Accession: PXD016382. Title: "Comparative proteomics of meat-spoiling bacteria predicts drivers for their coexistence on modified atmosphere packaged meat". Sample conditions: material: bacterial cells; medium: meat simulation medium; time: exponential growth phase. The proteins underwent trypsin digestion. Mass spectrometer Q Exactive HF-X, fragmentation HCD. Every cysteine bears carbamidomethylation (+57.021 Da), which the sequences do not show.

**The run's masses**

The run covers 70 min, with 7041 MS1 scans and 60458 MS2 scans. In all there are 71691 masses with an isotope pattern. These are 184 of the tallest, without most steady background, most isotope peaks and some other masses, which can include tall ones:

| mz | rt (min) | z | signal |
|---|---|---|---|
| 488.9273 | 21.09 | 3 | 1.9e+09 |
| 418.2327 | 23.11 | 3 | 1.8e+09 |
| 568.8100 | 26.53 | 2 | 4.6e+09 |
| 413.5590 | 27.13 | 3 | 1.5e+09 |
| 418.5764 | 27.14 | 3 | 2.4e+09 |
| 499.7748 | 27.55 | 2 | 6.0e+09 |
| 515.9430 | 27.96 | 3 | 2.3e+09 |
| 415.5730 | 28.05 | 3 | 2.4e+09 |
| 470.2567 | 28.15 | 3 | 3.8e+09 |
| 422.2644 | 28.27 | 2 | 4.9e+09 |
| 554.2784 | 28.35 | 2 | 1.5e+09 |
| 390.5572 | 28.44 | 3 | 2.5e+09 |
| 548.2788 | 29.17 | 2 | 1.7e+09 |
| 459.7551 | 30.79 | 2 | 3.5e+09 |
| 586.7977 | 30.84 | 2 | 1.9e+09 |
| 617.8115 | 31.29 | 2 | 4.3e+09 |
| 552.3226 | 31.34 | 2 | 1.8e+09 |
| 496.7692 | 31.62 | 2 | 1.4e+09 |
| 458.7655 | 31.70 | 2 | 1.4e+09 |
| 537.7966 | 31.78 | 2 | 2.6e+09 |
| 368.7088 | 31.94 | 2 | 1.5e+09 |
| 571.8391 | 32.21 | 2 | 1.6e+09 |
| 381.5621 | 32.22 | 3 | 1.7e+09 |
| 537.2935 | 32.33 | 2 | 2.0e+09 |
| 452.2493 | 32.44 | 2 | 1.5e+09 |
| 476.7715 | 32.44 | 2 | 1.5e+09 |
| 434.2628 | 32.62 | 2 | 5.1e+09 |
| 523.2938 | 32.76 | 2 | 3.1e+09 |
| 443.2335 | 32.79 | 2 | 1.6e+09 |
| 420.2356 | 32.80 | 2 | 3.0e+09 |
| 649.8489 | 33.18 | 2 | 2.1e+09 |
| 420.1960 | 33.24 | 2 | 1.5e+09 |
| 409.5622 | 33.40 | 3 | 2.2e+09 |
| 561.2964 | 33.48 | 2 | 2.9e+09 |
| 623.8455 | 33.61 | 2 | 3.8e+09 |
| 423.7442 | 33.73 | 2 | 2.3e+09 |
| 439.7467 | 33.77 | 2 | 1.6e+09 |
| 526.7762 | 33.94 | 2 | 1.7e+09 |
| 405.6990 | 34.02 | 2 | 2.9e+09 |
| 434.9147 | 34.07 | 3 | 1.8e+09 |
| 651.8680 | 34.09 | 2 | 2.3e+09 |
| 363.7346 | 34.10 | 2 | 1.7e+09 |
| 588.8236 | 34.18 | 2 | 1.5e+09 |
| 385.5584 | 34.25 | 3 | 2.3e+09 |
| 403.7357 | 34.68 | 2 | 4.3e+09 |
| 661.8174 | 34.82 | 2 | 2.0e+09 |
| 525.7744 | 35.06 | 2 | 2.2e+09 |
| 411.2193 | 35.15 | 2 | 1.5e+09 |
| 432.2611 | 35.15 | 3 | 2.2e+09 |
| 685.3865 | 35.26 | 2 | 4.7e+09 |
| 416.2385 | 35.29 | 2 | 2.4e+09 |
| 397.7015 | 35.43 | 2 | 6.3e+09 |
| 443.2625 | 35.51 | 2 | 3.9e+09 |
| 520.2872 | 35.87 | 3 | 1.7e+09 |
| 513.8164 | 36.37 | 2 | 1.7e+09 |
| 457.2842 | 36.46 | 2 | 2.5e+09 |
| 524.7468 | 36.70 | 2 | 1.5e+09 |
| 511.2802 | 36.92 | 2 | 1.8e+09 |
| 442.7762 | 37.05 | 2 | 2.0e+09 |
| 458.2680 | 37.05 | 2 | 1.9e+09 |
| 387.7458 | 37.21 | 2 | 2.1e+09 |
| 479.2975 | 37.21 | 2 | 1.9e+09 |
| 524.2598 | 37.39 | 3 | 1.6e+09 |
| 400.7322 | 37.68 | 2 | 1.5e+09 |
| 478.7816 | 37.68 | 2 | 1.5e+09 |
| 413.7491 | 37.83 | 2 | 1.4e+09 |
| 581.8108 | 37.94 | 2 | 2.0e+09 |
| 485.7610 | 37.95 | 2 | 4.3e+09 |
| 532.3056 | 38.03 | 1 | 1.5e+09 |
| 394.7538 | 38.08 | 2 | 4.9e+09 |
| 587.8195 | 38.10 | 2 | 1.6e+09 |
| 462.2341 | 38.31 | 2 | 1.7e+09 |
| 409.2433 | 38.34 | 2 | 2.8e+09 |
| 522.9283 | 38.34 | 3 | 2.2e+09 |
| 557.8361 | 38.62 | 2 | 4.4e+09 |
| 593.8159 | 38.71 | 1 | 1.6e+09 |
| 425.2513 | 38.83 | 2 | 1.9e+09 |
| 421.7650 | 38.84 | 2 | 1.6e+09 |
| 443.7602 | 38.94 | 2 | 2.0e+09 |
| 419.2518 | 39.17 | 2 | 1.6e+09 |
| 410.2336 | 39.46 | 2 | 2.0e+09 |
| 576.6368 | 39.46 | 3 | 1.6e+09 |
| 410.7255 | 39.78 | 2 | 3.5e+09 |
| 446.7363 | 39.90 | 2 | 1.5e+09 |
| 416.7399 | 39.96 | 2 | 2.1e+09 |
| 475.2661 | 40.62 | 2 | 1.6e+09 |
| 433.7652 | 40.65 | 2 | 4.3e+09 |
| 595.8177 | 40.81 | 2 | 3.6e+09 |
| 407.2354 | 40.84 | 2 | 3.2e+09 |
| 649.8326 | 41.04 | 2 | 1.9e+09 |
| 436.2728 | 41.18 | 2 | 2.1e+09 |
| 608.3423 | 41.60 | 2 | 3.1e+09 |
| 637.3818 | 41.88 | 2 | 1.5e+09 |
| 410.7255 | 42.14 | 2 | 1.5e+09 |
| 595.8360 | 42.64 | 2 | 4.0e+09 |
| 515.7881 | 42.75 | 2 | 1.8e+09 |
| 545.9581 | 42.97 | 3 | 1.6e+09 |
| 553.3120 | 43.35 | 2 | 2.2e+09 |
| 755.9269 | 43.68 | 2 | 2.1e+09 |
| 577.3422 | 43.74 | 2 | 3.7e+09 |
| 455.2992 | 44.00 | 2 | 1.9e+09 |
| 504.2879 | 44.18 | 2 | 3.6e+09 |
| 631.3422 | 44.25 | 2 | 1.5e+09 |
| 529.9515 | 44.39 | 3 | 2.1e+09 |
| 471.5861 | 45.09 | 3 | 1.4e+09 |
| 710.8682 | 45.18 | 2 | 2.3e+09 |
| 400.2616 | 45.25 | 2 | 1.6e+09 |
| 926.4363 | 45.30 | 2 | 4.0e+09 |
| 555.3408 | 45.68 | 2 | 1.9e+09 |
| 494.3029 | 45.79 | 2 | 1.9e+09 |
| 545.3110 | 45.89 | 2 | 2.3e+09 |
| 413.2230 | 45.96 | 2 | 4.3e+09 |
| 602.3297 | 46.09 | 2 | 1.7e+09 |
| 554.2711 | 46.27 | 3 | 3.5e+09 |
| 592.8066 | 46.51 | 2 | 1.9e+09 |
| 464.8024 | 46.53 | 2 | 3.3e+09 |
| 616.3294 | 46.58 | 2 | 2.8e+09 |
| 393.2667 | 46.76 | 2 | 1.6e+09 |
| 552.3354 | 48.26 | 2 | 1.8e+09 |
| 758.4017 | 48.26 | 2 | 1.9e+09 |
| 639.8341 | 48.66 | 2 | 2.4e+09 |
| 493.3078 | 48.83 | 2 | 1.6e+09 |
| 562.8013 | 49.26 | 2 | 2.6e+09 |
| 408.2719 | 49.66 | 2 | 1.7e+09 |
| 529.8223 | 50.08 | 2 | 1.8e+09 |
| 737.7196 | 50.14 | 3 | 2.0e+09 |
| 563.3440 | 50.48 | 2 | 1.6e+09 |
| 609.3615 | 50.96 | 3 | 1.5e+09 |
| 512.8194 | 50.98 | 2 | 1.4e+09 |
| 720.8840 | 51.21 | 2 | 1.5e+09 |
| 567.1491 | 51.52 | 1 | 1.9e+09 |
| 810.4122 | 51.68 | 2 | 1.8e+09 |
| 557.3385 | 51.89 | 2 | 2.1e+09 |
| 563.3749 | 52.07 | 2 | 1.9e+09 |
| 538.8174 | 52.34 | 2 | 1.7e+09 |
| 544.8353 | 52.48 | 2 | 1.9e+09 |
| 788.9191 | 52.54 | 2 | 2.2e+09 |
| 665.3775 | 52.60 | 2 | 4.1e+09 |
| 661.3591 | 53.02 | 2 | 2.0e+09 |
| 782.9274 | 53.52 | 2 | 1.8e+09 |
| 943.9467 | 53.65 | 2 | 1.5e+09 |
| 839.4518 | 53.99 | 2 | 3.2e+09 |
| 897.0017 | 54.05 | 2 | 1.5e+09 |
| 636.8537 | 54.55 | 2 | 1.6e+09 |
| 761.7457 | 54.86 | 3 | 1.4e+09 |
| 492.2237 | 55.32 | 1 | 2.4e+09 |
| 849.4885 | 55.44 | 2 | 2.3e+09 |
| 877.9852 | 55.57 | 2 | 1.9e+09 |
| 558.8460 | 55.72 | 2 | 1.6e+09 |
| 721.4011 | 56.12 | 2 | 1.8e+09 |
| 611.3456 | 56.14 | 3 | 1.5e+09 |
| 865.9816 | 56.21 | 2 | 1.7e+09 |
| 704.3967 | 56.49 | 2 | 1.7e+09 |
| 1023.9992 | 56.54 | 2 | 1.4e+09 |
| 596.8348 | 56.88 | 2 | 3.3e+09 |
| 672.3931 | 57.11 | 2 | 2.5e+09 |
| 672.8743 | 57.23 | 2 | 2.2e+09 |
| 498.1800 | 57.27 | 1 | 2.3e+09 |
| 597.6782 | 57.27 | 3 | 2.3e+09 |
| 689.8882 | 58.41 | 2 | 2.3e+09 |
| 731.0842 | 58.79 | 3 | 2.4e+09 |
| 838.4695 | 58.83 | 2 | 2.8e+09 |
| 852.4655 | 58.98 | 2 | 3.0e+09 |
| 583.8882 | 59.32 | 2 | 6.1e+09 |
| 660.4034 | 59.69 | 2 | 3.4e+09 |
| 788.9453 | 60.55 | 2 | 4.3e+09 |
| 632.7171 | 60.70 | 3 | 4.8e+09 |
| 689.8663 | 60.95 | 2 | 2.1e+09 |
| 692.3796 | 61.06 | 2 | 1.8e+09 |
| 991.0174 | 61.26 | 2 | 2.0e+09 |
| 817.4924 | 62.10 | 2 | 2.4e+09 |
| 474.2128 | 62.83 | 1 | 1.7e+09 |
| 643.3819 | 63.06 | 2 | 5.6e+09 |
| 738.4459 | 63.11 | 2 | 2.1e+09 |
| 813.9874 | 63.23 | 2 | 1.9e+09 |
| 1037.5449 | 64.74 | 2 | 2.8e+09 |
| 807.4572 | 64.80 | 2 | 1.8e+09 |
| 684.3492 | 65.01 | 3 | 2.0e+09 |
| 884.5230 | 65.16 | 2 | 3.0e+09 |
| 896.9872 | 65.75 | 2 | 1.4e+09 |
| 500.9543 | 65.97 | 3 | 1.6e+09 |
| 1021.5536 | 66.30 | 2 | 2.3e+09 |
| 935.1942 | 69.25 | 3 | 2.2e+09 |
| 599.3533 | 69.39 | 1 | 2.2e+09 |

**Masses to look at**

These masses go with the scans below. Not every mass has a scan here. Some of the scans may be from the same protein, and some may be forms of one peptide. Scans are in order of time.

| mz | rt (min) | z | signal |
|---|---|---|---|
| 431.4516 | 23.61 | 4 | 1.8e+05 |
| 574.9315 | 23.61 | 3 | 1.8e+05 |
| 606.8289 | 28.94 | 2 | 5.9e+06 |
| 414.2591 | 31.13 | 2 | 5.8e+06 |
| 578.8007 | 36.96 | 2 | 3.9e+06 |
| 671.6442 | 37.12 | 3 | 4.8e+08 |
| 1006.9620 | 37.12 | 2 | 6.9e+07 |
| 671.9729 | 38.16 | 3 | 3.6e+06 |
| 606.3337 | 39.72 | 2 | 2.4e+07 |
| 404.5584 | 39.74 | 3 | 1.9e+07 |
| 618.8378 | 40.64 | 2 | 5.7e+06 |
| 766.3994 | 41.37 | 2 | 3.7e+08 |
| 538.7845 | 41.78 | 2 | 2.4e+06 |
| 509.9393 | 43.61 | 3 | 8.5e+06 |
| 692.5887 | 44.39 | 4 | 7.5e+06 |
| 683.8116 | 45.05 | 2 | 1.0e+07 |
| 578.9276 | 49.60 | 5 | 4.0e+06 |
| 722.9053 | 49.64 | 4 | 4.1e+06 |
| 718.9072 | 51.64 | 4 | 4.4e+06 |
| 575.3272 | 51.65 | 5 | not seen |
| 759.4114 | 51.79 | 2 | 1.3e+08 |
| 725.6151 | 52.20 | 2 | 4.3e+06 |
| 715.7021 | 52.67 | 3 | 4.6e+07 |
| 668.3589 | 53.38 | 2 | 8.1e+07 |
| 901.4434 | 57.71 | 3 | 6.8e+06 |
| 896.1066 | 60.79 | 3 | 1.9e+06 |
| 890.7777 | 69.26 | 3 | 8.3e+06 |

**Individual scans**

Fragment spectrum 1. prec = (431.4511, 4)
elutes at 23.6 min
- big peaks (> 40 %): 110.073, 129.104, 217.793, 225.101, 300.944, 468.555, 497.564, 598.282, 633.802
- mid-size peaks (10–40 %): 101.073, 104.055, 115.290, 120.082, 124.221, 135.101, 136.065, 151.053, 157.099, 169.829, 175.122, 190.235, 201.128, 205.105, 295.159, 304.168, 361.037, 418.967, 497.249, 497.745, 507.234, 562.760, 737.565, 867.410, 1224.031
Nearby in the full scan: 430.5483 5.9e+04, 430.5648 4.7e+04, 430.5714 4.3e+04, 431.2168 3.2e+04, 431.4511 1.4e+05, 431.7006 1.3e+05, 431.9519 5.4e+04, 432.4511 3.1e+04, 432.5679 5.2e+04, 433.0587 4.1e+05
Explained peaks:
- 175.122: y_1+ +R
- 304.168: y_2+ +E
- 295.159: y_4++ +RE
- 497.249: y_8++
- 562.760: y_9++ +M
- 598.282: y_10++ +A
- 633.802: y_11++ +A
- 468.555: y_12+++ +H
- 497.564: y_13+++ +S
- 205.105: a_2+
- 104.055: imm. M
- 110.073: imm. H
Best match: TMSHAAMSTTDREER (prob. 98%)
From: cysteine-S-conjugate beta-lyase (metC, A0A1D2K3C0)

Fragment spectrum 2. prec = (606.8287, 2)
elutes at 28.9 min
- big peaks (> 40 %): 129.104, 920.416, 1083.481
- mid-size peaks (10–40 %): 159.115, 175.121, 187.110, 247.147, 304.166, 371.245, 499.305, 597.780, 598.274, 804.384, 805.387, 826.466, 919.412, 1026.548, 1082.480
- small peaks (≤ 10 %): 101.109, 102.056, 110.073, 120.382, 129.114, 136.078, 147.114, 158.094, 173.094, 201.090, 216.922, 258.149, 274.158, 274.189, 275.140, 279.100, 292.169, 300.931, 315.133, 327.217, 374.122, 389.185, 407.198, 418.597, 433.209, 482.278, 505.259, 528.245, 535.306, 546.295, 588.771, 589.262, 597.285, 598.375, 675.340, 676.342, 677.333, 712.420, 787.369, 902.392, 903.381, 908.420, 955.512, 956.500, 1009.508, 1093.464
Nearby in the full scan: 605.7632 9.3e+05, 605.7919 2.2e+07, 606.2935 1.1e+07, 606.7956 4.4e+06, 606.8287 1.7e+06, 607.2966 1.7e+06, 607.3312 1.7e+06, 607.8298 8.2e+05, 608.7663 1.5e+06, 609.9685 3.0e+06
Explained peaks:
- 175.121: y_1+ +R
- 274.189: y_2+ +V
- 371.245: y_3+ +P
- 499.305: y_4+ +Q
- 598.375: y_5+ +V
- 712.420: y_6+ +N
- 826.466: y_7+ +N
- 955.512: y_8+ +E
- 1026.548: y_9+ +A
- 187.110: b_2+ +SV
- 258.149: b_3+ +A
- 158.094: y_1-NH3+
- 482.278: y_4-NH3+
- 505.259: y_9-NH3++
- 159.115: a_2+
- 315.133: internal AEN
- 102.056: imm. E
- 129.114: imm. R
Best match: SVAENNVQPVR (prob. 99%)
From: Hydrolase (CNY62_09670, A0A291KI02)

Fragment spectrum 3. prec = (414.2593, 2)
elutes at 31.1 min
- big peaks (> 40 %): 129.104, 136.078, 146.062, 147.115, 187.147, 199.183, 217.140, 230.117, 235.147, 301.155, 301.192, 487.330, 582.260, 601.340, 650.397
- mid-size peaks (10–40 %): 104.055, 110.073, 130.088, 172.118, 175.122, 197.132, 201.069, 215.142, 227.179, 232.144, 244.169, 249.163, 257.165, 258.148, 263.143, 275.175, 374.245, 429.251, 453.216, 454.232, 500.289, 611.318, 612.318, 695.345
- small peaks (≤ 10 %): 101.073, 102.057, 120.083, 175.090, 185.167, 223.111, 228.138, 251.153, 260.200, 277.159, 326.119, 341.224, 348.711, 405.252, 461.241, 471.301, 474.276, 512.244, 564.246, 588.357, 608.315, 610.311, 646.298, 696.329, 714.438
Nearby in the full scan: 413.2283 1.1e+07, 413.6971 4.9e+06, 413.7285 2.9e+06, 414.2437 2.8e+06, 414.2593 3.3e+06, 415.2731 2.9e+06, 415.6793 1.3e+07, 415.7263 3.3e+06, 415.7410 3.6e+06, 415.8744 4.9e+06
Explained peaks:
- 147.115: y_1+ +K
- 301.192: y_3+ +PG
- 429.251: y_5+ +GA
- 500.289: y_6+ +A
- 601.340: y_7+ +T
- 227.179: b_2+ +LL
- 129.104: y_1-H2O+
- 130.088: y_1-NH3+
- 348.711: y_8-H2O++
- 199.183: a_2+
- 405.252: precursor-H2O++
- 230.117: internal TAG
- 301.155: internal TAGA
Best match: LLTAGAPGK (prob. 99%)
From: ATP-dependent Clp protease proteolytic subunit (clpP, A0A1D2LGV8)

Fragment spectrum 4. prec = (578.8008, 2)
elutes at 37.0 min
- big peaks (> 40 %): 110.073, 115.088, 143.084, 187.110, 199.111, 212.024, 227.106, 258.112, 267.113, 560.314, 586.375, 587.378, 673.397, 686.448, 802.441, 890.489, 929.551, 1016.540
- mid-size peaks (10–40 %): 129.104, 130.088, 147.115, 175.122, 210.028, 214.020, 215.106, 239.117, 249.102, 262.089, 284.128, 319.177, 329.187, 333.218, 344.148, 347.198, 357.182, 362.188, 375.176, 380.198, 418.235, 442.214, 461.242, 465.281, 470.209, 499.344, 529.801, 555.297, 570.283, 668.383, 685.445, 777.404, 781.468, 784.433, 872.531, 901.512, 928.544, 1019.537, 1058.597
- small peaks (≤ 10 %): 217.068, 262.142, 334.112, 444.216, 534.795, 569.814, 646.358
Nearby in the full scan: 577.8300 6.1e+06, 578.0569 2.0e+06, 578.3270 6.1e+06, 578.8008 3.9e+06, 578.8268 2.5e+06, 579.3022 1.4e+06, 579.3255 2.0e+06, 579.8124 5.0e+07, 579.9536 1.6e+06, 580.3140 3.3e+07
Explained peaks:
- 175.122: y_1+ +R
- 319.177: y_3+ +GS
- 646.358: y_6+ +LVD
- 777.404: y_7+ +M
- 890.489: y_8+ +I
- 1019.537: y_9+ +E
- 267.113: b_2+ +HE
- 380.198: b_3+ +I
- 249.102: b_2-H2O+
- 362.188: b_3-H2O+
- 239.117: a_2+
- 570.283: precursor-NH3++
- 110.073: imm. H
Best match: HEIMLVDGSR (prob. 99%)
From: Spermidine/putrescine ABC transporter substrate-binding protein (CNY62_08515, A0A1D2LED4)

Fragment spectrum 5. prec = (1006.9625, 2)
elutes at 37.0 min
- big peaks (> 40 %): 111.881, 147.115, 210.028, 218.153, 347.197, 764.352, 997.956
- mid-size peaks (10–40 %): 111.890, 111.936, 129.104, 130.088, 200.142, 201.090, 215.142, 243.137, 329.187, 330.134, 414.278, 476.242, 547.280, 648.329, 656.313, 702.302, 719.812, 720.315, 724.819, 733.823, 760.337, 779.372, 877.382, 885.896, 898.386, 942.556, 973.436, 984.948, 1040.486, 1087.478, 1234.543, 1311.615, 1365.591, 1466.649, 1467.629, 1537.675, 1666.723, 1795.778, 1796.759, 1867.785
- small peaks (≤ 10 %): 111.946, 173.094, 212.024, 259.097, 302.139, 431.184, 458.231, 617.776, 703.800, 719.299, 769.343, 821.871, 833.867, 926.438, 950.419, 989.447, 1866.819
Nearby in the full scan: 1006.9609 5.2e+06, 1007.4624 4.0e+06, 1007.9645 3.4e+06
Explained peaks:
- 147.115: y_1+ +K
- 218.153: y_2+ +A
- 347.197: y_3+ +E
- 476.242: y_4+ +E
- 547.280: y_5+ +A
- 648.329: y_6+ +T
- 779.372: y_7+ +M
- 926.438: y_8+ +F
- 1040.486: y_9+ +N
- 1311.615: y_11+ +RD
- 656.313: y_11++
- 764.352: y_13++ +TD
- 821.871: y_14++ +D
- 885.896: y_15++ +Q
- 950.419: y_16++ +E
- 243.137: b_2+ +IE
- 702.302: b_6+
- 973.436: b_8+ +RD
- 1087.478: b_9+ +N
- 1234.543: b_10+ +F
- 617.776: b_10++
- 1365.591: b_11+ +M
- 1466.649: b_12+ +T
- 733.823: b_12++
- 1537.675: b_13+ +A
- 769.343: b_13++
- 1666.723: b_14+ +E
- 833.867: b_14++
- 1795.778: b_15+ +E
- 898.386: b_15++
- 1866.819: b_16+ +A
- 129.104: y_1-H2O+
- 130.088: y_1-NH3+
- 200.142: y_2-H2O+
- 329.187: y_3-H2O+
- 458.231: y_4-H2O+
- 877.382: y_15-NH3++
- 724.819: b_12-H2O++
- 760.337: b_13-H2O++
- 215.142: a_2+
- 997.956: precursor-H2O++
- 173.094: internal TA
- 201.090: internal AE
- 259.097: internal EE
- 302.139: internal TAE
- 330.134: internal AEE
- 431.184: internal TAEE
Best match: IEQDTDRDNFMTAEEAK (prob. 99%)
From: ATP-dependent Clp protease proteolytic subunit (clpP, A0A1D2LGV8)

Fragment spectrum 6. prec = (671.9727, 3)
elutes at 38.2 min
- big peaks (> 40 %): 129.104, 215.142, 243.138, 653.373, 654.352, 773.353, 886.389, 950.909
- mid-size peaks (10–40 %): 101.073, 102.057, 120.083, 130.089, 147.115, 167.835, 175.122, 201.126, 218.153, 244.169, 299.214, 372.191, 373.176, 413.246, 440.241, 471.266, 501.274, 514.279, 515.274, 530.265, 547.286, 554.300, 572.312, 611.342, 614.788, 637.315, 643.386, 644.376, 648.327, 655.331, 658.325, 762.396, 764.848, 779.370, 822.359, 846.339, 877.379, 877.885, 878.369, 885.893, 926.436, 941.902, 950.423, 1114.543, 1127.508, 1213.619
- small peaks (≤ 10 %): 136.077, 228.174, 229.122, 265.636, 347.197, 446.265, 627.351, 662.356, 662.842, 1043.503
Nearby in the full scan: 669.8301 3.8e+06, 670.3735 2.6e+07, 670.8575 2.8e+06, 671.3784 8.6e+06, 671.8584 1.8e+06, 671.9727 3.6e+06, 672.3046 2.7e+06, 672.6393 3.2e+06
Relative to scan 5, the neutral mass is about 0.99 Da heavier. Recurring here: that scan's b_2+, y_1+, y_2+, y_3+, y_5+, y_6+, y_7+ and y_8+. Shifted by that mass, divided by the ion's charge: that scan's y_13++ to 764.848, y_14++ to 822.359, y_15++ to 886.389, y_16++ to 950.909.
Explained peaks:
- 147.115: y_1+ +K
- 218.153: y_2+ +A
- 347.197: y_3+ +E
- 547.286: y_5+ +AE
- 648.327: y_6+ +T
- 779.370: y_7+ +M
- 926.436: y_8+ +F
- 764.848: y_13++
- 822.359: y_14++ +D
- 886.389: y_15++ +Q
- 950.909: y_16++ +E
- 243.138: b_2+ +IE
- 129.104: y_1-H2O+
- 130.089: y_1-NH3+
- 201.126: y_2-NH3+
- 877.379: y_15-H2O++
- 941.902: y_16-H2O++
- 215.142: a_2+
- 101.073: imm. Q
- 102.057: imm. E
- 120.083: imm. F
Best match: IEQDTDRDN(+0.98)FMTAEEAK (prob. 90%)
From: ATP-dependent Clp protease proteolytic subunit (clpP, A0A1D2LGV8)

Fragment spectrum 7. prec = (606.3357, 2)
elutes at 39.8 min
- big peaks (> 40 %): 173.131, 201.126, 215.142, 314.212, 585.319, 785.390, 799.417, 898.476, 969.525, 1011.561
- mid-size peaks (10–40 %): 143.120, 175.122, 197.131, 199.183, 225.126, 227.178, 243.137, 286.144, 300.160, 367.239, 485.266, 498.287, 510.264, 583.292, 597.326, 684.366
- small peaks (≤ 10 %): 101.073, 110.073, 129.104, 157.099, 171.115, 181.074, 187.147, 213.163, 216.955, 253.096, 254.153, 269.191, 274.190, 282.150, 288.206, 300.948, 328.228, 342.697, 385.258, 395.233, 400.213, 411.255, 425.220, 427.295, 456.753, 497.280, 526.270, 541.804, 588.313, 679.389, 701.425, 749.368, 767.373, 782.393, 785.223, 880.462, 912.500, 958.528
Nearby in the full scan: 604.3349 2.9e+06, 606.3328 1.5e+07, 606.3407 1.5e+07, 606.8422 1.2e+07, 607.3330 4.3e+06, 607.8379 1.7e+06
Explained peaks:
- 175.122: y_1+ +R
- 274.190: y_2+ +V
- 411.255: y_3+ +H
- 498.287: y_4+ +S
- 585.319: y_5+ +S
- 342.697: y_6++ +V
- 799.417: y_7+ +D
- 400.213: y_7++
- 912.500: y_8+ +I
- 456.753: y_8++
- 969.525: y_9+ +G
- 485.266: y_9++
- 541.804: y_10++ +L
- 243.137: b_2+ +EL
- 300.160: b_3+ +G
- 782.393: y_7-NH3+
- 225.126: b_2-H2O+
- 282.150: b_3-H2O+
- 395.233: b_4-H2O+
- 510.264: b_5-H2O+
- 215.142: a_2+
- 597.326: precursor-H2O++
- 286.144: internal GID
- 110.073: imm. H
Best match: ELGIDVSSHVR (prob. 90%)
From: Chorismate synthase (aroC, A0A1D2LVS9)

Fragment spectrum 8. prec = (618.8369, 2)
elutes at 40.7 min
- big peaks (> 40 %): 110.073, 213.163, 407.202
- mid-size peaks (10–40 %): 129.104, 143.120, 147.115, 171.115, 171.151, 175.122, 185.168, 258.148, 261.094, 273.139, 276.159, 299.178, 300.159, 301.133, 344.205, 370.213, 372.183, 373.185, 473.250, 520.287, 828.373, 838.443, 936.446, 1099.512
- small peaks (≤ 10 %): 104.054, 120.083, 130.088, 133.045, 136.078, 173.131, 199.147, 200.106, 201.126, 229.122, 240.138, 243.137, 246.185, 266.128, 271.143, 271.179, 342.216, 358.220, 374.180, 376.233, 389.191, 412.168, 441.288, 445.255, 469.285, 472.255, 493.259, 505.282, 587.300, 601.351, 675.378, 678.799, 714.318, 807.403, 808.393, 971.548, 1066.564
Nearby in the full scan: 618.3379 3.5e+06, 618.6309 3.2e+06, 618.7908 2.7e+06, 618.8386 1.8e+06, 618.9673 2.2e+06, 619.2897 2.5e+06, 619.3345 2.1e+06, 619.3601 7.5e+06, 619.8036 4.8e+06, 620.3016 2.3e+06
Explained peaks:
- 147.115: y_1+ +K
- 675.378: y_6+
- 838.443: y_7+ +Y
- 1066.564: y_9+ +EV
- 171.115: b_2+ +GL
- 300.159: b_3+ +E
- 129.104: y_1-H2O+
- 130.088: y_1-NH3+
- 143.120: a_2+
- 136.078: imm. Y
Best match: GLEVYDDLGKK (prob. 90%)
From: Spermidine/putrescine ABC transporter substrate-binding protein (CNY62_08515, A0A1D2LED4)
Probable co-eluting peptide: HYEWQGFNR/2 at m/z 618.79, with y_1+ 175.122, b_2+ 301.133, y_4+ 493.259, y_6+ 807.403, y_7+ 936.446, y_8+ 1099.512

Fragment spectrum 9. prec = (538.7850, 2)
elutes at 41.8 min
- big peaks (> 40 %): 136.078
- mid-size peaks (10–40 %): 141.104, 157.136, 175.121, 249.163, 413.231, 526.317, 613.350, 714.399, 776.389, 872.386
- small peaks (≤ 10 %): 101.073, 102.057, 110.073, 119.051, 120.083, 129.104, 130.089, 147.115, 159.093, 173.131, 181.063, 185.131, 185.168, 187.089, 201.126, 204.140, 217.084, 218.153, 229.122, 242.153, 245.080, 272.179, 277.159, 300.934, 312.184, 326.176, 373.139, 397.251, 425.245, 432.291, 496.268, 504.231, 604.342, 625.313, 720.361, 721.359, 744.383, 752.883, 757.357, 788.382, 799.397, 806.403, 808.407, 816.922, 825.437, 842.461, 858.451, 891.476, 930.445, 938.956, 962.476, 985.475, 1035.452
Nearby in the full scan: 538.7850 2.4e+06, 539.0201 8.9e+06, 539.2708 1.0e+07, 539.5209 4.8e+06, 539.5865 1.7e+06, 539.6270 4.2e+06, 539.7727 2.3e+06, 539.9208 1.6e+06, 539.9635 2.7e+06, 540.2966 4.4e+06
Explained peaks: none made
Best match: no reliable match

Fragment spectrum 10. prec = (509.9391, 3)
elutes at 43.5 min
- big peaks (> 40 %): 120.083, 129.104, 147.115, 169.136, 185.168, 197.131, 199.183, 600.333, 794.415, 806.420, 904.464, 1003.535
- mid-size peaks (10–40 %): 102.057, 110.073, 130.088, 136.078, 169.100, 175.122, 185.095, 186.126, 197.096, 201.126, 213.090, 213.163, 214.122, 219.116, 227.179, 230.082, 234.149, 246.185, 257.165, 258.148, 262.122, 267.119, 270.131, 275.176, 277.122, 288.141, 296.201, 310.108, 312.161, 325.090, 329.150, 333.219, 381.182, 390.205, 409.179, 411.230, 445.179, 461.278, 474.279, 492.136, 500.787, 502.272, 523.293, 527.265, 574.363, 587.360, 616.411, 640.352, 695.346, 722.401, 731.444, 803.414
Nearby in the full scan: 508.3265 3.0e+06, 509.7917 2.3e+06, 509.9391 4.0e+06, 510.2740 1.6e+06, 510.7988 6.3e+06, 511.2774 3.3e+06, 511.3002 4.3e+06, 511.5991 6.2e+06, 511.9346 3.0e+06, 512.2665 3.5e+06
Explained peaks:
- 147.115: y_1+ +K
- 275.176: y_2+ +Q
- 390.205: y_3+ +D
- 527.265: y_4+ +H
- 640.352: y_5+ +L
- 803.414: y_6+ +Y
- 904.464: y_7+ +T
- 1003.535: y_8+ +V
- 502.272: y_8++
- 600.333: y_10++ +PV
- 214.122: b_2+ +VN
- 329.150: b_3+ +D
- 129.104: y_1-H2O+
- 130.088: y_1-NH3+
- 257.165: y_2-H2O+
- 258.148: y_2-NH3+
- 197.096: b_2-NH3+
- 409.179: b_4-NH3+
- 186.126: a_2+
- 296.201: internal PVV
- 312.161: internal DPV
- 411.230: internal DPVV
- 110.073: imm. H
- 136.078: imm. Y
Best match: VNDPVVTYLHDQK (prob. 99%)
From: LacI family transcriptional regulator (BTBSAS_20211, A0A1D2KQB7)

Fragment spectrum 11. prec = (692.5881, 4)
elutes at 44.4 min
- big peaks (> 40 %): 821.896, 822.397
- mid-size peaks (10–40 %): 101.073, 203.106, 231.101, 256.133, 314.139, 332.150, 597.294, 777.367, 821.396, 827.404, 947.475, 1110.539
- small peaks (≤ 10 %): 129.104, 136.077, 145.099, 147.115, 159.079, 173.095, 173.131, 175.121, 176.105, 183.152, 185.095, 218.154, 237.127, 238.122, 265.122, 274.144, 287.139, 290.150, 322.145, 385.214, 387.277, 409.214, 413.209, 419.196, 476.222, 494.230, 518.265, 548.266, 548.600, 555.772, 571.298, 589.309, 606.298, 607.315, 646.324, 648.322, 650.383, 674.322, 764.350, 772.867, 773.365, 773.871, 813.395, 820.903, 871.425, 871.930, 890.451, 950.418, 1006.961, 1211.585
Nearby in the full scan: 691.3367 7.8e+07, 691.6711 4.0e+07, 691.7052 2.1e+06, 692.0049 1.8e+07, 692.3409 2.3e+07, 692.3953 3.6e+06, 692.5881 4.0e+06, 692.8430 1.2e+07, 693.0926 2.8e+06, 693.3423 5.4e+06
Explained peaks:
- 147.115: y_1+ +K
- 218.154: y_2+ +A
- 274.144: y_5++ +AEE
- 476.222: y_12+++
- 764.350: y_13++ +T
- 950.418: y_16++ +EQD
- 1006.961: y_17++ +I
- 827.404: y_21+++
- 159.079: b_2+ +TG
- 287.139: b_3+ +Q
- 1110.539: b_19++
- 129.104: y_1-H2O+
- 101.073: imm. Q
Best match: TGQPIEKIEQDTDRDNFMTAEEAK via the M+1 peak (prob. 90%)
From: ATP-dependent Clp protease proteolytic subunit (clpP, A0A1D2LGV8)

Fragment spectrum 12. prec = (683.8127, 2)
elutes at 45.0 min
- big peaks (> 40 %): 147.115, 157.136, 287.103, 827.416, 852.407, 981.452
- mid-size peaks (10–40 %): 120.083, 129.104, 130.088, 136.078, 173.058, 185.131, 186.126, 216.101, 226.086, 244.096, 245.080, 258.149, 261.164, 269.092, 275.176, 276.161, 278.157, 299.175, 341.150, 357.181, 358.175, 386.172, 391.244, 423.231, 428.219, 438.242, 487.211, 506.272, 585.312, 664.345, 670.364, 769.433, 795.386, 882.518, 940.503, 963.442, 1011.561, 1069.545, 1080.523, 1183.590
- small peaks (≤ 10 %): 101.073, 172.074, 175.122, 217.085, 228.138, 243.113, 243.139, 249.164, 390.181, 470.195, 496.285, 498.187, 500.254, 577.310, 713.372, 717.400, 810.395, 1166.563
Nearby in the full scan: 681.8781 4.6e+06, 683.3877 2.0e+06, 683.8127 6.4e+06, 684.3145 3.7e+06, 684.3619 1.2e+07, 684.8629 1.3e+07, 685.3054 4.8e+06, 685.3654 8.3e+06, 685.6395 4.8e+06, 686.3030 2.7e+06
Explained peaks:
- 147.115: y_1+ +K
- 278.157: y_2+ +M
- 391.244: y_3+ +I
- 506.272: y_4+ +D
- 577.310: y_5+ +A
- 664.345: y_6+ +S
- 795.386: y_7+ +M
- 852.407: y_8+ +G
- 981.452: y_9+ +E
- 1080.523: y_10+ +V
- 173.058: b_2+ +DG
- 287.103: b_3+ +N
- 386.172: b_4+ +V
- 129.104: y_1-H2O+
- 130.088: y_1-NH3+
- 963.442: y_9-H2O+
- 269.092: b_3-H2O+
- 498.187: b_5-NH3+
- 358.175: a_4+
Best match: DGNVEGMSADIMK (prob. 99%)
From: Copper-sensing transcriptional repressor CsoR (csoR, A0A1D2K309)
Probable co-eluting peptide: ALNEINQFYQK/2 at m/z 684.36, with b_2+ 185.131, y_2+ 275.176, b_3+ 299.175, b_4+ 428.219, y_3+ 438.242, y_4+ 585.312, y_5+ 713.372, y_6+ 827.416, y_7+ 940.503, y_8+ 1069.545, y_9+ 1183.590

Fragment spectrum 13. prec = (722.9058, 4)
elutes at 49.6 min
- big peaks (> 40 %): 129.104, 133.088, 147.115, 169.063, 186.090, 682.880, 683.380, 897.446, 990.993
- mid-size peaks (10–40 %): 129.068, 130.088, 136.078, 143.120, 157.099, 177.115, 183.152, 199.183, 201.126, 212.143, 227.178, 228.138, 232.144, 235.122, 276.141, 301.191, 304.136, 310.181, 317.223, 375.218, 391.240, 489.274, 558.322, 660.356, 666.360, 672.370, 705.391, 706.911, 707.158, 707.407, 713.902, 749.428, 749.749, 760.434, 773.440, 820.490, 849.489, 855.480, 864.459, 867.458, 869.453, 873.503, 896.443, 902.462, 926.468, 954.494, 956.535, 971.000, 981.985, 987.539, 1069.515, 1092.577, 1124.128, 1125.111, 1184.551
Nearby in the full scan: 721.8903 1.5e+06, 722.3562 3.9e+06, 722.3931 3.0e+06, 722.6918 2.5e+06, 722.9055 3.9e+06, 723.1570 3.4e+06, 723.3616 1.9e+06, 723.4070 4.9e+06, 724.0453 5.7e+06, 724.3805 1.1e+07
Explained peaks:
- 147.115: y_1+ +K
- 391.240: y_3+ +PF
- 749.428: y_6+ +TKE
- 375.218: y_6++
- 864.459: y_7+ +D
- 489.274: y_8++ +I
- 1092.577: y_9+ +D
- 1124.128: y_19++
- 749.749: y_19+++
- 157.099: b_2+ +GV
- 304.136: b_3+ +M(+15.99)
- 849.489: b_15++
- 956.535: b_17++ +VD
- 130.088: y_1-NH3+
- 129.104: a_2+
- 276.141: a_3+
- 136.078: imm. Y
Best match: GVM(+15.99)KPIPTLYRPLQSVDIDTKEPFK (prob. 90%)
From: Chorismate synthase (aroC, A0A1D2LVS9)
Probable co-eluting peptide: LSEKDVIWLEGR/2 at m/z 722.90, with b_2+ 201.126, y_2+ 232.144, y_5+ 660.356, b_6+ 672.370, y_6+ 773.440, y_8+ 987.539

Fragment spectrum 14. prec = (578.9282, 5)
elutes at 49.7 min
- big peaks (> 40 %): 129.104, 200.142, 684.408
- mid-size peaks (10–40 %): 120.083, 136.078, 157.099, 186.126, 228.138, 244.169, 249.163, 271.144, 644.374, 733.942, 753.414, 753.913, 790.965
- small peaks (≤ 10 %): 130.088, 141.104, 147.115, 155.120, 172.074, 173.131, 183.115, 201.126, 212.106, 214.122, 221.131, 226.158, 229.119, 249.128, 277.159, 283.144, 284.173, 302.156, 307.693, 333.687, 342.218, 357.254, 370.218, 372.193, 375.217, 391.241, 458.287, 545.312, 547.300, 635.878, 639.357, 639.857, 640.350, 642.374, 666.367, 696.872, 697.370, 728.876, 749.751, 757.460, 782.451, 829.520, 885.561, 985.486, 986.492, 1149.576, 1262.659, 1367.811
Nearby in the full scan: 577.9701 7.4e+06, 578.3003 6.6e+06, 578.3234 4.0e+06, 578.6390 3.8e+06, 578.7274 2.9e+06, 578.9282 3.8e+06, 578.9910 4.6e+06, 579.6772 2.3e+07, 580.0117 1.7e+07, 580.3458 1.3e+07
Explained peaks:
- 147.115: y_1+ +K
- 391.241: y_3+ +PF
- 375.217: y_6++ +TKE
- 749.751: y_19+++
- 157.099: b_2+ +GV
- 642.374: b_6+
- 370.218: b_7++ +P
- 130.088: y_1-NH3+
- 277.159: y_2-NH3+
- 129.104: a_2+
- 120.083: imm. F
- 136.078: imm. Y
Best match: GVM(+15.99)KPIPTLYRPLQSVDIDTKEPFK via the M+2 peak (prob. 70%); alternatively none of these (prob. 30%)
From: Chorismate synthase (aroC, A0A1D2LVS9), if the peptide is right

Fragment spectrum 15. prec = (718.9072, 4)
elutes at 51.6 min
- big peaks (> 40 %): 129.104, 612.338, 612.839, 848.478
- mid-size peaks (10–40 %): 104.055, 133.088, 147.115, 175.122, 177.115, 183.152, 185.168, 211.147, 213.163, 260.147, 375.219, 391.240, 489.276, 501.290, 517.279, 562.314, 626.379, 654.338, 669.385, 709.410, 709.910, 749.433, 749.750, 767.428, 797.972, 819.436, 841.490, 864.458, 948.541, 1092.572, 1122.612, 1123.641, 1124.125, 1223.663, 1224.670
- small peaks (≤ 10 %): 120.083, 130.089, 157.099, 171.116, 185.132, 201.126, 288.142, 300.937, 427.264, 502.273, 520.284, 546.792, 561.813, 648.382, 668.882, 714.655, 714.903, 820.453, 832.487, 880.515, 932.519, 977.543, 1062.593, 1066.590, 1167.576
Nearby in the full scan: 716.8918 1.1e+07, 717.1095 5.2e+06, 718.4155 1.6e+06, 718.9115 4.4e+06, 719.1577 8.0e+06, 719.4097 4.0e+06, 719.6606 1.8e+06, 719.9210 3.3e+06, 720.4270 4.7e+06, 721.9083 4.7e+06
Against scan 13, this peptide measures about 15.99 Da lighter. Shared peaks include that scan's y_3+, y_6+, y_6++, y_7+, y_8++, y_9+, y_19++ and y_19+++. Shifted by that mass, divided by the ion's charge: that scan's b_3+ to 288.142, b_15++ to 841.490, b_17++ to 948.541.
Explained peaks:
- 147.115: y_1+ +K
- 391.240: y_3+ +PF
- 520.284: y_4+ +E
- 648.382: y_5+ +K
- 749.433: y_6+ +T
- 375.219: y_6++
- 864.458: y_7+ +D
- 977.543: y_8+ +I
- 489.276: y_8++
- 1092.572: y_9+ +D
- 546.792: y_9++
- 1124.125: y_19++
- 749.750: y_19+++
- 157.099: b_2+ +GV
- 288.142: b_3+ +M
- 626.379: b_6+ +KPI
- 797.972: b_14++
- 841.490: b_15++ +S
- 948.541: b_17++ +VD
- 1062.593: b_19++ +ID
- 130.089: y_1-NH3+
- 502.273: y_4-H2O+
- 1066.590: y_18-H2O++
- 668.882: b_12-NH3++
- 832.487: b_15-H2O++
- 129.104: a_2+
- 260.147: a_3+
- 714.655: precursor-NH3++++
- 183.152: internal PI-CO
- 211.147: internal PI
- 104.055: imm. M
- 120.083: imm. F
- 714.903: precursor-NH3++++ iso1
Best match: GVMKPIPTLYRPLQSVDIDTKEPFK (prob. 99%)
From: Chorismate synthase (aroC, A0A1D2LVS9)

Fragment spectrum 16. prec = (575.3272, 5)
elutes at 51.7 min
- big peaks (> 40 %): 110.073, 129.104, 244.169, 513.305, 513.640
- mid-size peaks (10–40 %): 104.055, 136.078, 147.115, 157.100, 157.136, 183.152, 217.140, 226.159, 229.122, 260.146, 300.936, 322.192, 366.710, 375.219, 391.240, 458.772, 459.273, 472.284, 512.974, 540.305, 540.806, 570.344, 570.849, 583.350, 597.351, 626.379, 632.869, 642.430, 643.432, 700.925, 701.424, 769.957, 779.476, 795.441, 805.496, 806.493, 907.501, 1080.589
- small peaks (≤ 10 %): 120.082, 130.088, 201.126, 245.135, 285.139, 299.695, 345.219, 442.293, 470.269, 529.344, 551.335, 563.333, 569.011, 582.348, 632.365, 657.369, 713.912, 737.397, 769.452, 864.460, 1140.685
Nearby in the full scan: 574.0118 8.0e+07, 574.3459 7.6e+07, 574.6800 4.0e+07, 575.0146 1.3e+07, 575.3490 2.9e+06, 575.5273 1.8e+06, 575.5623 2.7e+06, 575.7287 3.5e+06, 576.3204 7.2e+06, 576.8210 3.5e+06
The same neutral mass as scan 15, at another charge and at about the same time. Shared peaks include that scan's b_2+, b_6+, y_1+, y_3+, y_6++ and y_7+.
Explained peaks:
- 147.115: y_1+ +K
- 391.240: y_3+ +PF
- 375.219: y_6++ +TKE
- 864.460: y_7+ +D
- 157.100: b_2+ +GV
- 626.379: b_6+
- 130.088: y_1-NH3+
- 129.104: a_2+
- 260.146: a_3+
- 104.055: imm. M
- 120.082: imm. F
- 136.078: imm. Y
Best match: GVMKPIPTLYRPLQSVDIDTKEPFK (prob. 85%); alternatively none of these (prob. 15%)
From: Chorismate synthase (aroC, A0A1D2LVS9)

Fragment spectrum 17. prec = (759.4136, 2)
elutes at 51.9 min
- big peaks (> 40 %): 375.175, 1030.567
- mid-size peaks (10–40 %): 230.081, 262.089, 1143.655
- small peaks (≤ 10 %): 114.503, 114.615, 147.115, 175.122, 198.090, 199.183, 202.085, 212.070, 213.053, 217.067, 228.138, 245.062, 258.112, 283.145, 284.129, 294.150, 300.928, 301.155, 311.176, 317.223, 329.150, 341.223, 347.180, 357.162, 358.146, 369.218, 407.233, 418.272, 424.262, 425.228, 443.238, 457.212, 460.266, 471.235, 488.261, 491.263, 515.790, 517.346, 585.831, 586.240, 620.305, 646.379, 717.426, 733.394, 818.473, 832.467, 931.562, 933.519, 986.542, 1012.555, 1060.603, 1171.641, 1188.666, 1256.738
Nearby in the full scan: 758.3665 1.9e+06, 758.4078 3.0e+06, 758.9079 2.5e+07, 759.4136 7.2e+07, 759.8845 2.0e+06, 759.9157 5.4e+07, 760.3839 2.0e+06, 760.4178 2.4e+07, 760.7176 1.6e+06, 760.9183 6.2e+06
Explained peaks:
- 175.122: y_1+ +R
- 491.263: y_4+ +QTS
- 620.305: y_5+ +E
- 733.394: y_6+ +I
- 832.467: y_7+ +V
- 933.519: y_8+ +T
- 1030.567: y_9+ +P
- 515.790: y_9++
- 1143.655: y_10+ +I
- 1256.738: y_11+ +L
- 262.089: b_2+ +M(+15.99)N
- 375.175: b_3+ +L
- 488.261: b_4+ +I
- 1012.555: y_9-H2O+
- 198.090: b_2-CH4SO+
- 245.062: b_2-NH3+
- 311.176: b_3-CH4SO+
- 357.162: b_3-H2O+
- 358.146: b_3-NH3+
- 424.262: b_4-CH4SO+
- 471.235: b_4-NH3+
- 347.180: a_3+
- 460.266: a_4+
- 228.138: internal NL
- 258.112: internal EQ
- 341.223: internal NLI
Best match: M(+15.99)NLIPTVIEQTSR (prob. 99%)
From: ATP-dependent Clp protease proteolytic subunit (clpP, A0A1D2LGV8)
Probable co-eluting peptide: DNVQELTAEVTAVK/2 at m/z 758.90, with y_1+ 147.115, b_2+ 230.081, y_3+ 317.223, b_3+ 329.150, y_4+ 418.272, b_4+ 457.212, y_5+ 517.346, y_7+ 717.426, y_8+ 818.473, y_9+ 931.562, y_10+ 1060.603, y_11+ 1188.666

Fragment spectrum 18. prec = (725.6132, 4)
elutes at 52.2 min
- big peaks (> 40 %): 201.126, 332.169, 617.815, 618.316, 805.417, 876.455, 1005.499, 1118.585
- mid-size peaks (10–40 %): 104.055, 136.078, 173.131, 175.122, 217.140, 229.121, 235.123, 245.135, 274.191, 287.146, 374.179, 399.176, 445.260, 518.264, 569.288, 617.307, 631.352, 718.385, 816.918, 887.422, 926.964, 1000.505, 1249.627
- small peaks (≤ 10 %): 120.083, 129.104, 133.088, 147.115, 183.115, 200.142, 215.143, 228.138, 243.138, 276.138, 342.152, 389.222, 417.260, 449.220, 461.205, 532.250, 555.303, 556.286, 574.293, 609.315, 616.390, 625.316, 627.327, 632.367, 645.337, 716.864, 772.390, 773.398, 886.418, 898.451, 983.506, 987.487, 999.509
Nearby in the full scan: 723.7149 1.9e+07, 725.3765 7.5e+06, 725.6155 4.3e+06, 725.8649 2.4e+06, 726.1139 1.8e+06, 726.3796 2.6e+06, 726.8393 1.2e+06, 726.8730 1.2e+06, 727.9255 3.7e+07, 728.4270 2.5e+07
Explained peaks:
- 147.115: y_1+ +K
- 716.864: y_12++
- 773.398: y_13++ +L
- 816.918: y_14++ +S
- 898.451: y_15++ +Y
- 926.964: y_16++ +G
- 618.316: y_16+++
- 983.506: y_17++ +L
- 229.121: b_2+ +EV
- 129.104: y_1-H2O+
- 200.142: y_2-H2O+
- 342.152: b_3-H2O+
- 399.176: b_4-H2O+
- 201.126: a_2+
- 332.169: a_3+
- 104.055: imm. M
- 136.078: imm. Y
Best match: EVMGMGLNTLGYSLNDVNHQHLQEAK via the M+1 peak (prob. 85%); alternatively none of these (prob. 15%)
From: Spermidine/putrescine ABC transporter substrate-binding protein (CNY62_08515, A0A1D2LED4)

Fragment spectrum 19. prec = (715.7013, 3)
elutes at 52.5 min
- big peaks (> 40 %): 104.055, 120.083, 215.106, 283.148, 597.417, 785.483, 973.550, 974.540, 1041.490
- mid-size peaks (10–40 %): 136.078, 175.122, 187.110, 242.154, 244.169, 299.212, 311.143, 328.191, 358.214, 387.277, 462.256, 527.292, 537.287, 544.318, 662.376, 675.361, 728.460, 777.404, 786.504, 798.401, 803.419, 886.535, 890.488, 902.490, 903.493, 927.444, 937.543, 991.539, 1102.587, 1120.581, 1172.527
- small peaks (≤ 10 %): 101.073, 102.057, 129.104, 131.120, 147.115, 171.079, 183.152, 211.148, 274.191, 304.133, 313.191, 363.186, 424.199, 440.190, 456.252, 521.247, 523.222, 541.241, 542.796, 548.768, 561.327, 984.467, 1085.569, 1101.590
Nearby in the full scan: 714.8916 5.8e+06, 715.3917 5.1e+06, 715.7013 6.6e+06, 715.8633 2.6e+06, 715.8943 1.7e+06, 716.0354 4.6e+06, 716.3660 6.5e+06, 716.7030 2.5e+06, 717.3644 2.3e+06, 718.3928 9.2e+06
Explained peaks:
- 175.122: y_1+ +R
- 274.191: y_2+ +V
- 387.277: y_3+ +I
- 597.417: y_5+ +PI
- 299.212: y_5++
- 728.460: y_6+ +M
- 785.483: y_7+ +G
- 886.535: y_8+ +T
- 424.199: b_4+
- 537.287: b_5+ +L
- 798.401: b_8+ +GGF
- 927.444: b_9+ +E
- 984.467: b_10+ +G
- 1041.490: b_11+ +G
- 521.247: b_11++
- 1172.527: b_12+ +M
- 183.152: internal PI-CO
- 211.148: internal PI
- 102.057: imm. E
- 104.055: imm. M
- 120.083: imm. F
Best match: ATNHLGGFEGGMSTGMPIIVR (prob. 99%)
From: Chorismate synthase (aroC, A0A1D2LVS9)
Probable co-eluting peptide: DVLQAVQMSVNPK/2 at m/z 714.89, with y_1+ 147.115, b_2+ 215.106, y_2+ 244.169, b_3+ 328.191, y_3+ 358.214, b_4+ 456.252, b_5+ 527.292, y_5+ 544.318, y_6+ 675.361, y_7+ 803.419, y_8+ 902.490, y_10+ 1101.590

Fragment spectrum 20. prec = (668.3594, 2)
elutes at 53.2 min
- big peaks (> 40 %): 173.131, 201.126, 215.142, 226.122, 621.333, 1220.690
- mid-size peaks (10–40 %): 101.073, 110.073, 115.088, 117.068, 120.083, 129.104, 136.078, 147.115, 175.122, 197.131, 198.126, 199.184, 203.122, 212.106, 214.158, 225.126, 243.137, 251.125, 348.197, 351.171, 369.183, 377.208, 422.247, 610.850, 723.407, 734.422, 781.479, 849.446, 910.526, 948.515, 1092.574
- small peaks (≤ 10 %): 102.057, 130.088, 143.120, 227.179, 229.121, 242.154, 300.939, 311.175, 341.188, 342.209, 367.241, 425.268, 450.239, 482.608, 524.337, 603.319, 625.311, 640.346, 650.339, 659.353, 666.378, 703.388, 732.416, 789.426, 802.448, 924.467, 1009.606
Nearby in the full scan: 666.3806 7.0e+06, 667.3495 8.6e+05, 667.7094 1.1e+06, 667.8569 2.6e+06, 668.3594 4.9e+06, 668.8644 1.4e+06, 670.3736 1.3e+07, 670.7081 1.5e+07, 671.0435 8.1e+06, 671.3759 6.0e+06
Explained peaks:
- 147.115: y_1+ +K
- 377.208: y_3+ +TE
- 621.333: y_5+ +PF
- 734.422: y_6+ +L
- 849.446: y_7+ +D
- 948.515: y_8+ +V
- 1092.574: y_10+ +GS
- 243.137: b_2+ +EL
- 129.104: y_1-H2O+
- 130.088: y_1-NH3+
- 603.319: y_5-H2O+
- 225.126: b_2-H2O+
- 369.183: b_4-H2O+
- 102.057: a_1+
- 215.142: a_2+
- 120.083: imm. F
Best match: ELGSVDLPFTEK via the M+1 peak (prob. 90%)
From: ASCH domain-containing protein (BTBSAS_40109, A0A1D2KMH0)

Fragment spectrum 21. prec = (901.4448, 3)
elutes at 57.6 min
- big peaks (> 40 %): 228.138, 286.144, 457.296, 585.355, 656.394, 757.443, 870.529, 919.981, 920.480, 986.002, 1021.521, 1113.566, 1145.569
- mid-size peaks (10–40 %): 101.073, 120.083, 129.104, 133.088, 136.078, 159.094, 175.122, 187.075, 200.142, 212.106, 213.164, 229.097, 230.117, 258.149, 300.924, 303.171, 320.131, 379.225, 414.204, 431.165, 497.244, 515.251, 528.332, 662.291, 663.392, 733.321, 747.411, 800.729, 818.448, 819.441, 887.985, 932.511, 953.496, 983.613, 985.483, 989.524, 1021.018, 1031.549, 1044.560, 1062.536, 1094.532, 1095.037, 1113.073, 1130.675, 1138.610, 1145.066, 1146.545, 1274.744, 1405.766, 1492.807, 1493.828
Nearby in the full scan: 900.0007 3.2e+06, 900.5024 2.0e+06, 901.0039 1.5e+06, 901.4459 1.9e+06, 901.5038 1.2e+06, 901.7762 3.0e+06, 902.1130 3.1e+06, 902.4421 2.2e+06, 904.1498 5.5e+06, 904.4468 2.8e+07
Explained peaks:
- 175.122: y_1+ +R
- 457.296: y_4+ +PGK
- 528.332: y_5+ +A
- 585.355: y_6+ +G
- 656.394: y_7+ +A
- 757.443: y_8+ +T
- 379.225: y_8++
- 870.529: y_9+ +L
- 983.613: y_10+ +L
- 1130.675: y_11+ +F
- 1274.744: y_13+ +GS
- 1405.766: y_14+ +M
- 1492.807: y_15+ +S
- 919.981: y_19++
- 1021.018: y_21++ +AM
- 1094.532: y_22++ +M(+15.99)
- 1145.066: y_23++ +T
- 187.075: b_2+ +AD
- 286.144: b_3+ +V
- 414.204: b_4+ +Q
- 515.251: b_5+ +T
- 662.291: b_6+ +M(+15.99)
- 733.321: b_7+ +A
- 887.985: y_19-CH4SO++
- 1062.536: y_22-CH4SO++
- 497.244: b_5-H2O+
- 258.149: a_3+
- 200.142: internal VQ-CO
- 212.106: internal QT-H2O
- 228.138: internal VQ
- 230.117: internal QT
- 320.131: internal TM(+15.99)A
- 101.073: imm. Q
- 120.083: imm. F
- 920.480: y_19++ iso1
- 1021.521: y_21++ iso1
- 1095.037: y_22++ iso1
- 1145.569: y_23++ iso1
Best match: ADVQTM(+15.99)AMGM(+15.99)AASMGSFLLTAGAPGKR (prob. 90%); alternatively ADVQTM(+15.99)AMGMAASM(+15.99)GSFLLTAGAPGKR (prob. 5%)
From: ATP-dependent Clp protease proteolytic subunit (clpP, A0A1D2LGV8)

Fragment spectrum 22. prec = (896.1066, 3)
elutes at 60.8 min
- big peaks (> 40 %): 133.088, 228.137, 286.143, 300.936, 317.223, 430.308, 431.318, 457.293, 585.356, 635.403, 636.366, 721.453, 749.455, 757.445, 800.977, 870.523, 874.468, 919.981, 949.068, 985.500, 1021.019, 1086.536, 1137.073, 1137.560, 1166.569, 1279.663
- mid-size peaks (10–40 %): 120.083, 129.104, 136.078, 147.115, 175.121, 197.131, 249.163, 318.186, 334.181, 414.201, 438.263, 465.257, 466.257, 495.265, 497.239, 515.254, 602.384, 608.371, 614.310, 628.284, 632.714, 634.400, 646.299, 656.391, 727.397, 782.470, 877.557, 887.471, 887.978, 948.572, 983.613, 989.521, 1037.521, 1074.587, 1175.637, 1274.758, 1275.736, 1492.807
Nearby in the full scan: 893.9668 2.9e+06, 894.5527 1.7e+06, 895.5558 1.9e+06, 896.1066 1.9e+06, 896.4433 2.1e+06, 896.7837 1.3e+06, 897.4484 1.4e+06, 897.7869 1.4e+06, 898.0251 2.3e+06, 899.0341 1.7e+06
Relative to scan 21, the neutral mass is about 16.01 Da lighter. Shared peaks include scan 21's y_7+, y_8+, y_9+, y_10+, y_13+, y_15+, y_19++ and y_21++. Shifted by that mass, divided by the ion's charge: that scan's y_22++ to 1086.536, y_23++ to 1137.073.
Explained peaks:
- 175.121: y_1+ +R
- 457.293: y_4+ +PGK
- 585.356: y_6+ +GA
- 656.391: y_7+ +A
- 757.445: y_8+ +T
- 870.523: y_9+ +L
- 983.613: y_10+ +L
- 1274.758: y_13+ +GSF
- 1492.807: y_15+ +SM
- 919.981: y_19++
- 985.500: y_20++ +M
- 1021.019: y_21++ +A
- 1086.536: y_22++ +M
- 1137.073: y_23++ +T
- 286.143: b_3+ +ADV
- 414.201: b_4+ +Q
- 515.254: b_5+ +T
- 646.299: b_6+ +M
- 887.978: y_19-CH4SO++
- 497.239: b_5-H2O+
- 628.284: b_6-H2O+
- 120.083: imm. F
Best match: ADVQTMAMGM(+15.99)AASMGSFLLTAGAPGKR (prob. 75%); alternatively ADVQTMAMGMAASM(+15.99)GSFLLTAGAPGKR (prob. 10%)
From: ATP-dependent Clp protease proteolytic subunit (clpP, A0A1D2LGV8)
Probable co-eluting peptide: EGLNVLEYFISSHGAR/2 at m/z 896.47, with y_6+ 614.310, y_7+ 727.397, y_8+ 874.468, y_10+ 1166.569, y_11+ 1279.663

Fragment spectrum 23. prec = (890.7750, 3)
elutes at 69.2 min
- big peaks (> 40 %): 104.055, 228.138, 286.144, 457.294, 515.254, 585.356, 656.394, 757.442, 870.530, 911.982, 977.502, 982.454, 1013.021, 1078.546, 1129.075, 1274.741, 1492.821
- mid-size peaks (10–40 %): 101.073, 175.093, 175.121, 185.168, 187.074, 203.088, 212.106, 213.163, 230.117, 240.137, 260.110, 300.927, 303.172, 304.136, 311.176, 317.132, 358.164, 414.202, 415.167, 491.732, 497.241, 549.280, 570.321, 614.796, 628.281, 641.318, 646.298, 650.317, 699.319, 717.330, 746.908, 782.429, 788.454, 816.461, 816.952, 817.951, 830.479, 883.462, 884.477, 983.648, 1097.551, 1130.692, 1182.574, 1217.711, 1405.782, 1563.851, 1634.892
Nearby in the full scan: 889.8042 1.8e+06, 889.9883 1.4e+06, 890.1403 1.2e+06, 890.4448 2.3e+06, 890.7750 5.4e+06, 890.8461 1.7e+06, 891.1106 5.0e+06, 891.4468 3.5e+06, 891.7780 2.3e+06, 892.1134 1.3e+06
Against scan 21, this peptide measures about 32.01 Da lighter. The peaks in common include that scan's y_6+, y_7+, y_8+, y_9+, y_11+, y_13+, y_14+ and y_15+. Shifted by that mass, divided by the ion's charge: that scan's y_22++ to 1078.546, y_23++ to 1129.075.
Explained peaks:
- 175.121: y_1+ +R
- 457.294: y_4+ +PGK
- 585.356: y_6+ +GA
- 656.394: y_7+ +A
- 757.442: y_8+ +T
- 870.530: y_9+ +L
- 1130.692: y_11+ +FL
- 1217.711: y_12+ +S
- 1274.741: y_13+ +G
- 1405.782: y_14+ +M
- 1492.821: y_15+ +S
- 746.908: y_15++
- 1563.851: y_16+ +A
- 782.429: y_16++
- 1634.892: y_17+ +A
- 817.951: y_17++
- 883.462: y_18++ +M
- 911.982: y_19++ +G
- 977.502: y_20++ +M
- 1013.021: y_21++ +A
- 1078.546: y_22++ +M
- 1129.075: y_23++ +T
- 187.074: b_2+ +AD
- 286.144: b_3+ +V
- 414.202: b_4+ +Q
- 515.254: b_5+ +T
- 646.298: b_6+ +M
- 717.330: b_7+ +A
- 497.241: b_5-H2O+
- 628.281: b_6-H2O+
- 699.319: b_7-H2O+
- 175.093: internal MA-CO
- 203.088: internal MA
- 212.106: internal QT-H2O
- 228.138: internal VQ
- 230.117: internal QT
- 260.110: internal AMG
- 304.136: internal TMA
- 101.073: imm. Q
- 104.055: imm. M
Best match: ADVQTMAMGMAASMGSFLLTAGAPGKR (prob. 90%)
From: ATP-dependent Clp protease proteolytic subunit (clpP, A0A1D2LGV8)

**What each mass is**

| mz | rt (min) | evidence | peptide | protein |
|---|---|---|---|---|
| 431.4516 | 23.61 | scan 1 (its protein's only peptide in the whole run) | TMSHAAMSTTDREER | metC (rests on one peptide) |
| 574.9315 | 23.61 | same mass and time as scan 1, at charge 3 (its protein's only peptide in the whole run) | TMSHAAMSTTDREER | metC (rests on one peptide) |
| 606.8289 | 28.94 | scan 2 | SVAENNVQPVR | Hydrolase (A0A291KI02) |
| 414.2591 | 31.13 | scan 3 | LLTAGAPGK | clpP |
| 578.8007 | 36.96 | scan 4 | HEIMLVDGSR | Spermidine/putrescine ABC transporter substrate-binding protein (A0A1D2LED4) |
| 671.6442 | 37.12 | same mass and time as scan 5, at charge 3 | IEQDTDRDNFMTAEEAK | clpP |
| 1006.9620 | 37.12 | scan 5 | IEQDTDRDNFMTAEEAK | clpP |
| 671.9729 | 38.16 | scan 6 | IEQDTDRDN(+0.98)FMTAEEAK | clpP |
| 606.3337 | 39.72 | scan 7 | ELGIDVSSHVR | aroC |
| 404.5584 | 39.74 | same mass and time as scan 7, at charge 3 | ELGIDVSSHVR | aroC |
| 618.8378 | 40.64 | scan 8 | GLEVYDDLGKK | Spermidine/putrescine ABC transporter substrate-binding protein (A0A1D2LED4) |
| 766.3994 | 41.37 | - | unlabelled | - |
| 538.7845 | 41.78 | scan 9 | unlabelled | - |
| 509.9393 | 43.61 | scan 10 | VNDPVVTYLHDQK | LacI family transcriptional regulator (A0A1D2KQB7) |
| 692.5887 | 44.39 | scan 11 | TGQPIEKIEQDTDRDNFMTAEEAK via the M+1 peak | clpP |
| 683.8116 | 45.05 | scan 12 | DGNVEGMSADIMK | csoR |
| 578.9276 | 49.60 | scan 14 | GVM(+15.99)KPIPTLYRPLQSVDIDTKEPFK via the M+2 peak (uncertain) | aroC, if the peptide is right |
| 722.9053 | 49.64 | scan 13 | GVM(+15.99)KPIPTLYRPLQSVDIDTKEPFK | aroC |
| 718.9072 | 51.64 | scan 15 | GVMKPIPTLYRPLQSVDIDTKEPFK | aroC |
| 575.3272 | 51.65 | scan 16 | GVMKPIPTLYRPLQSVDIDTKEPFK | aroC |
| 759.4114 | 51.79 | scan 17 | M(+15.99)NLIPTVIEQTSR | clpP |
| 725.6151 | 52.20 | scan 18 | EVMGMGLNTLGYSLNDVNHQHLQEAK via the M+1 peak | Spermidine/putrescine ABC transporter substrate-binding protein (A0A1D2LED4) |
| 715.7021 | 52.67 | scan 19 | ATNHLGGFEGGMSTGMPIIVR | aroC |
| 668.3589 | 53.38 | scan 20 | ELGSVDLPFTEK via the M+1 peak | ASCH domain-containing protein (A0A1D2KMH0) |
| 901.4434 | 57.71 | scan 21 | ADVQTM(+15.99)AMGM(+15.99)AASMGSFLLTAGAPGKR (site uncertain) | clpP |
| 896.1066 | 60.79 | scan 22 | ADVQTMAMGM(+15.99)AASMGSFLLTAGAPGKR (site uncertain) | clpP |
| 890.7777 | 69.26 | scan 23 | ADVQTMAMGMAASMGSFLLTAGAPGKR | clpP |

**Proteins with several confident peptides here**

- Scans 3, 5, 6, 11, 17, 21, 22 and 23: 5 peptides of ATP-dependent Clp protease proteolytic subunit (clpP, A0A1D2LGV8). These scans cover residues 1-13, 86-112 and 158-181 of its 197 residues.
- Scans 4, 8 and 18: 3 peptides of Spermidine/putrescine ABC transporter substrate-binding protein (CNY62_08515, A0A1D2LED4). These scans cover residues 168-203 and 330-340 of its 357 residues.
- Scans 7, 13, 15, 16 and 19: 3 peptides of Chorismate synthase (aroC, A0A1D2LVS9). These scans cover residues 152-162 and 288-333 of its 389 residues. Scan 14 may belong here too.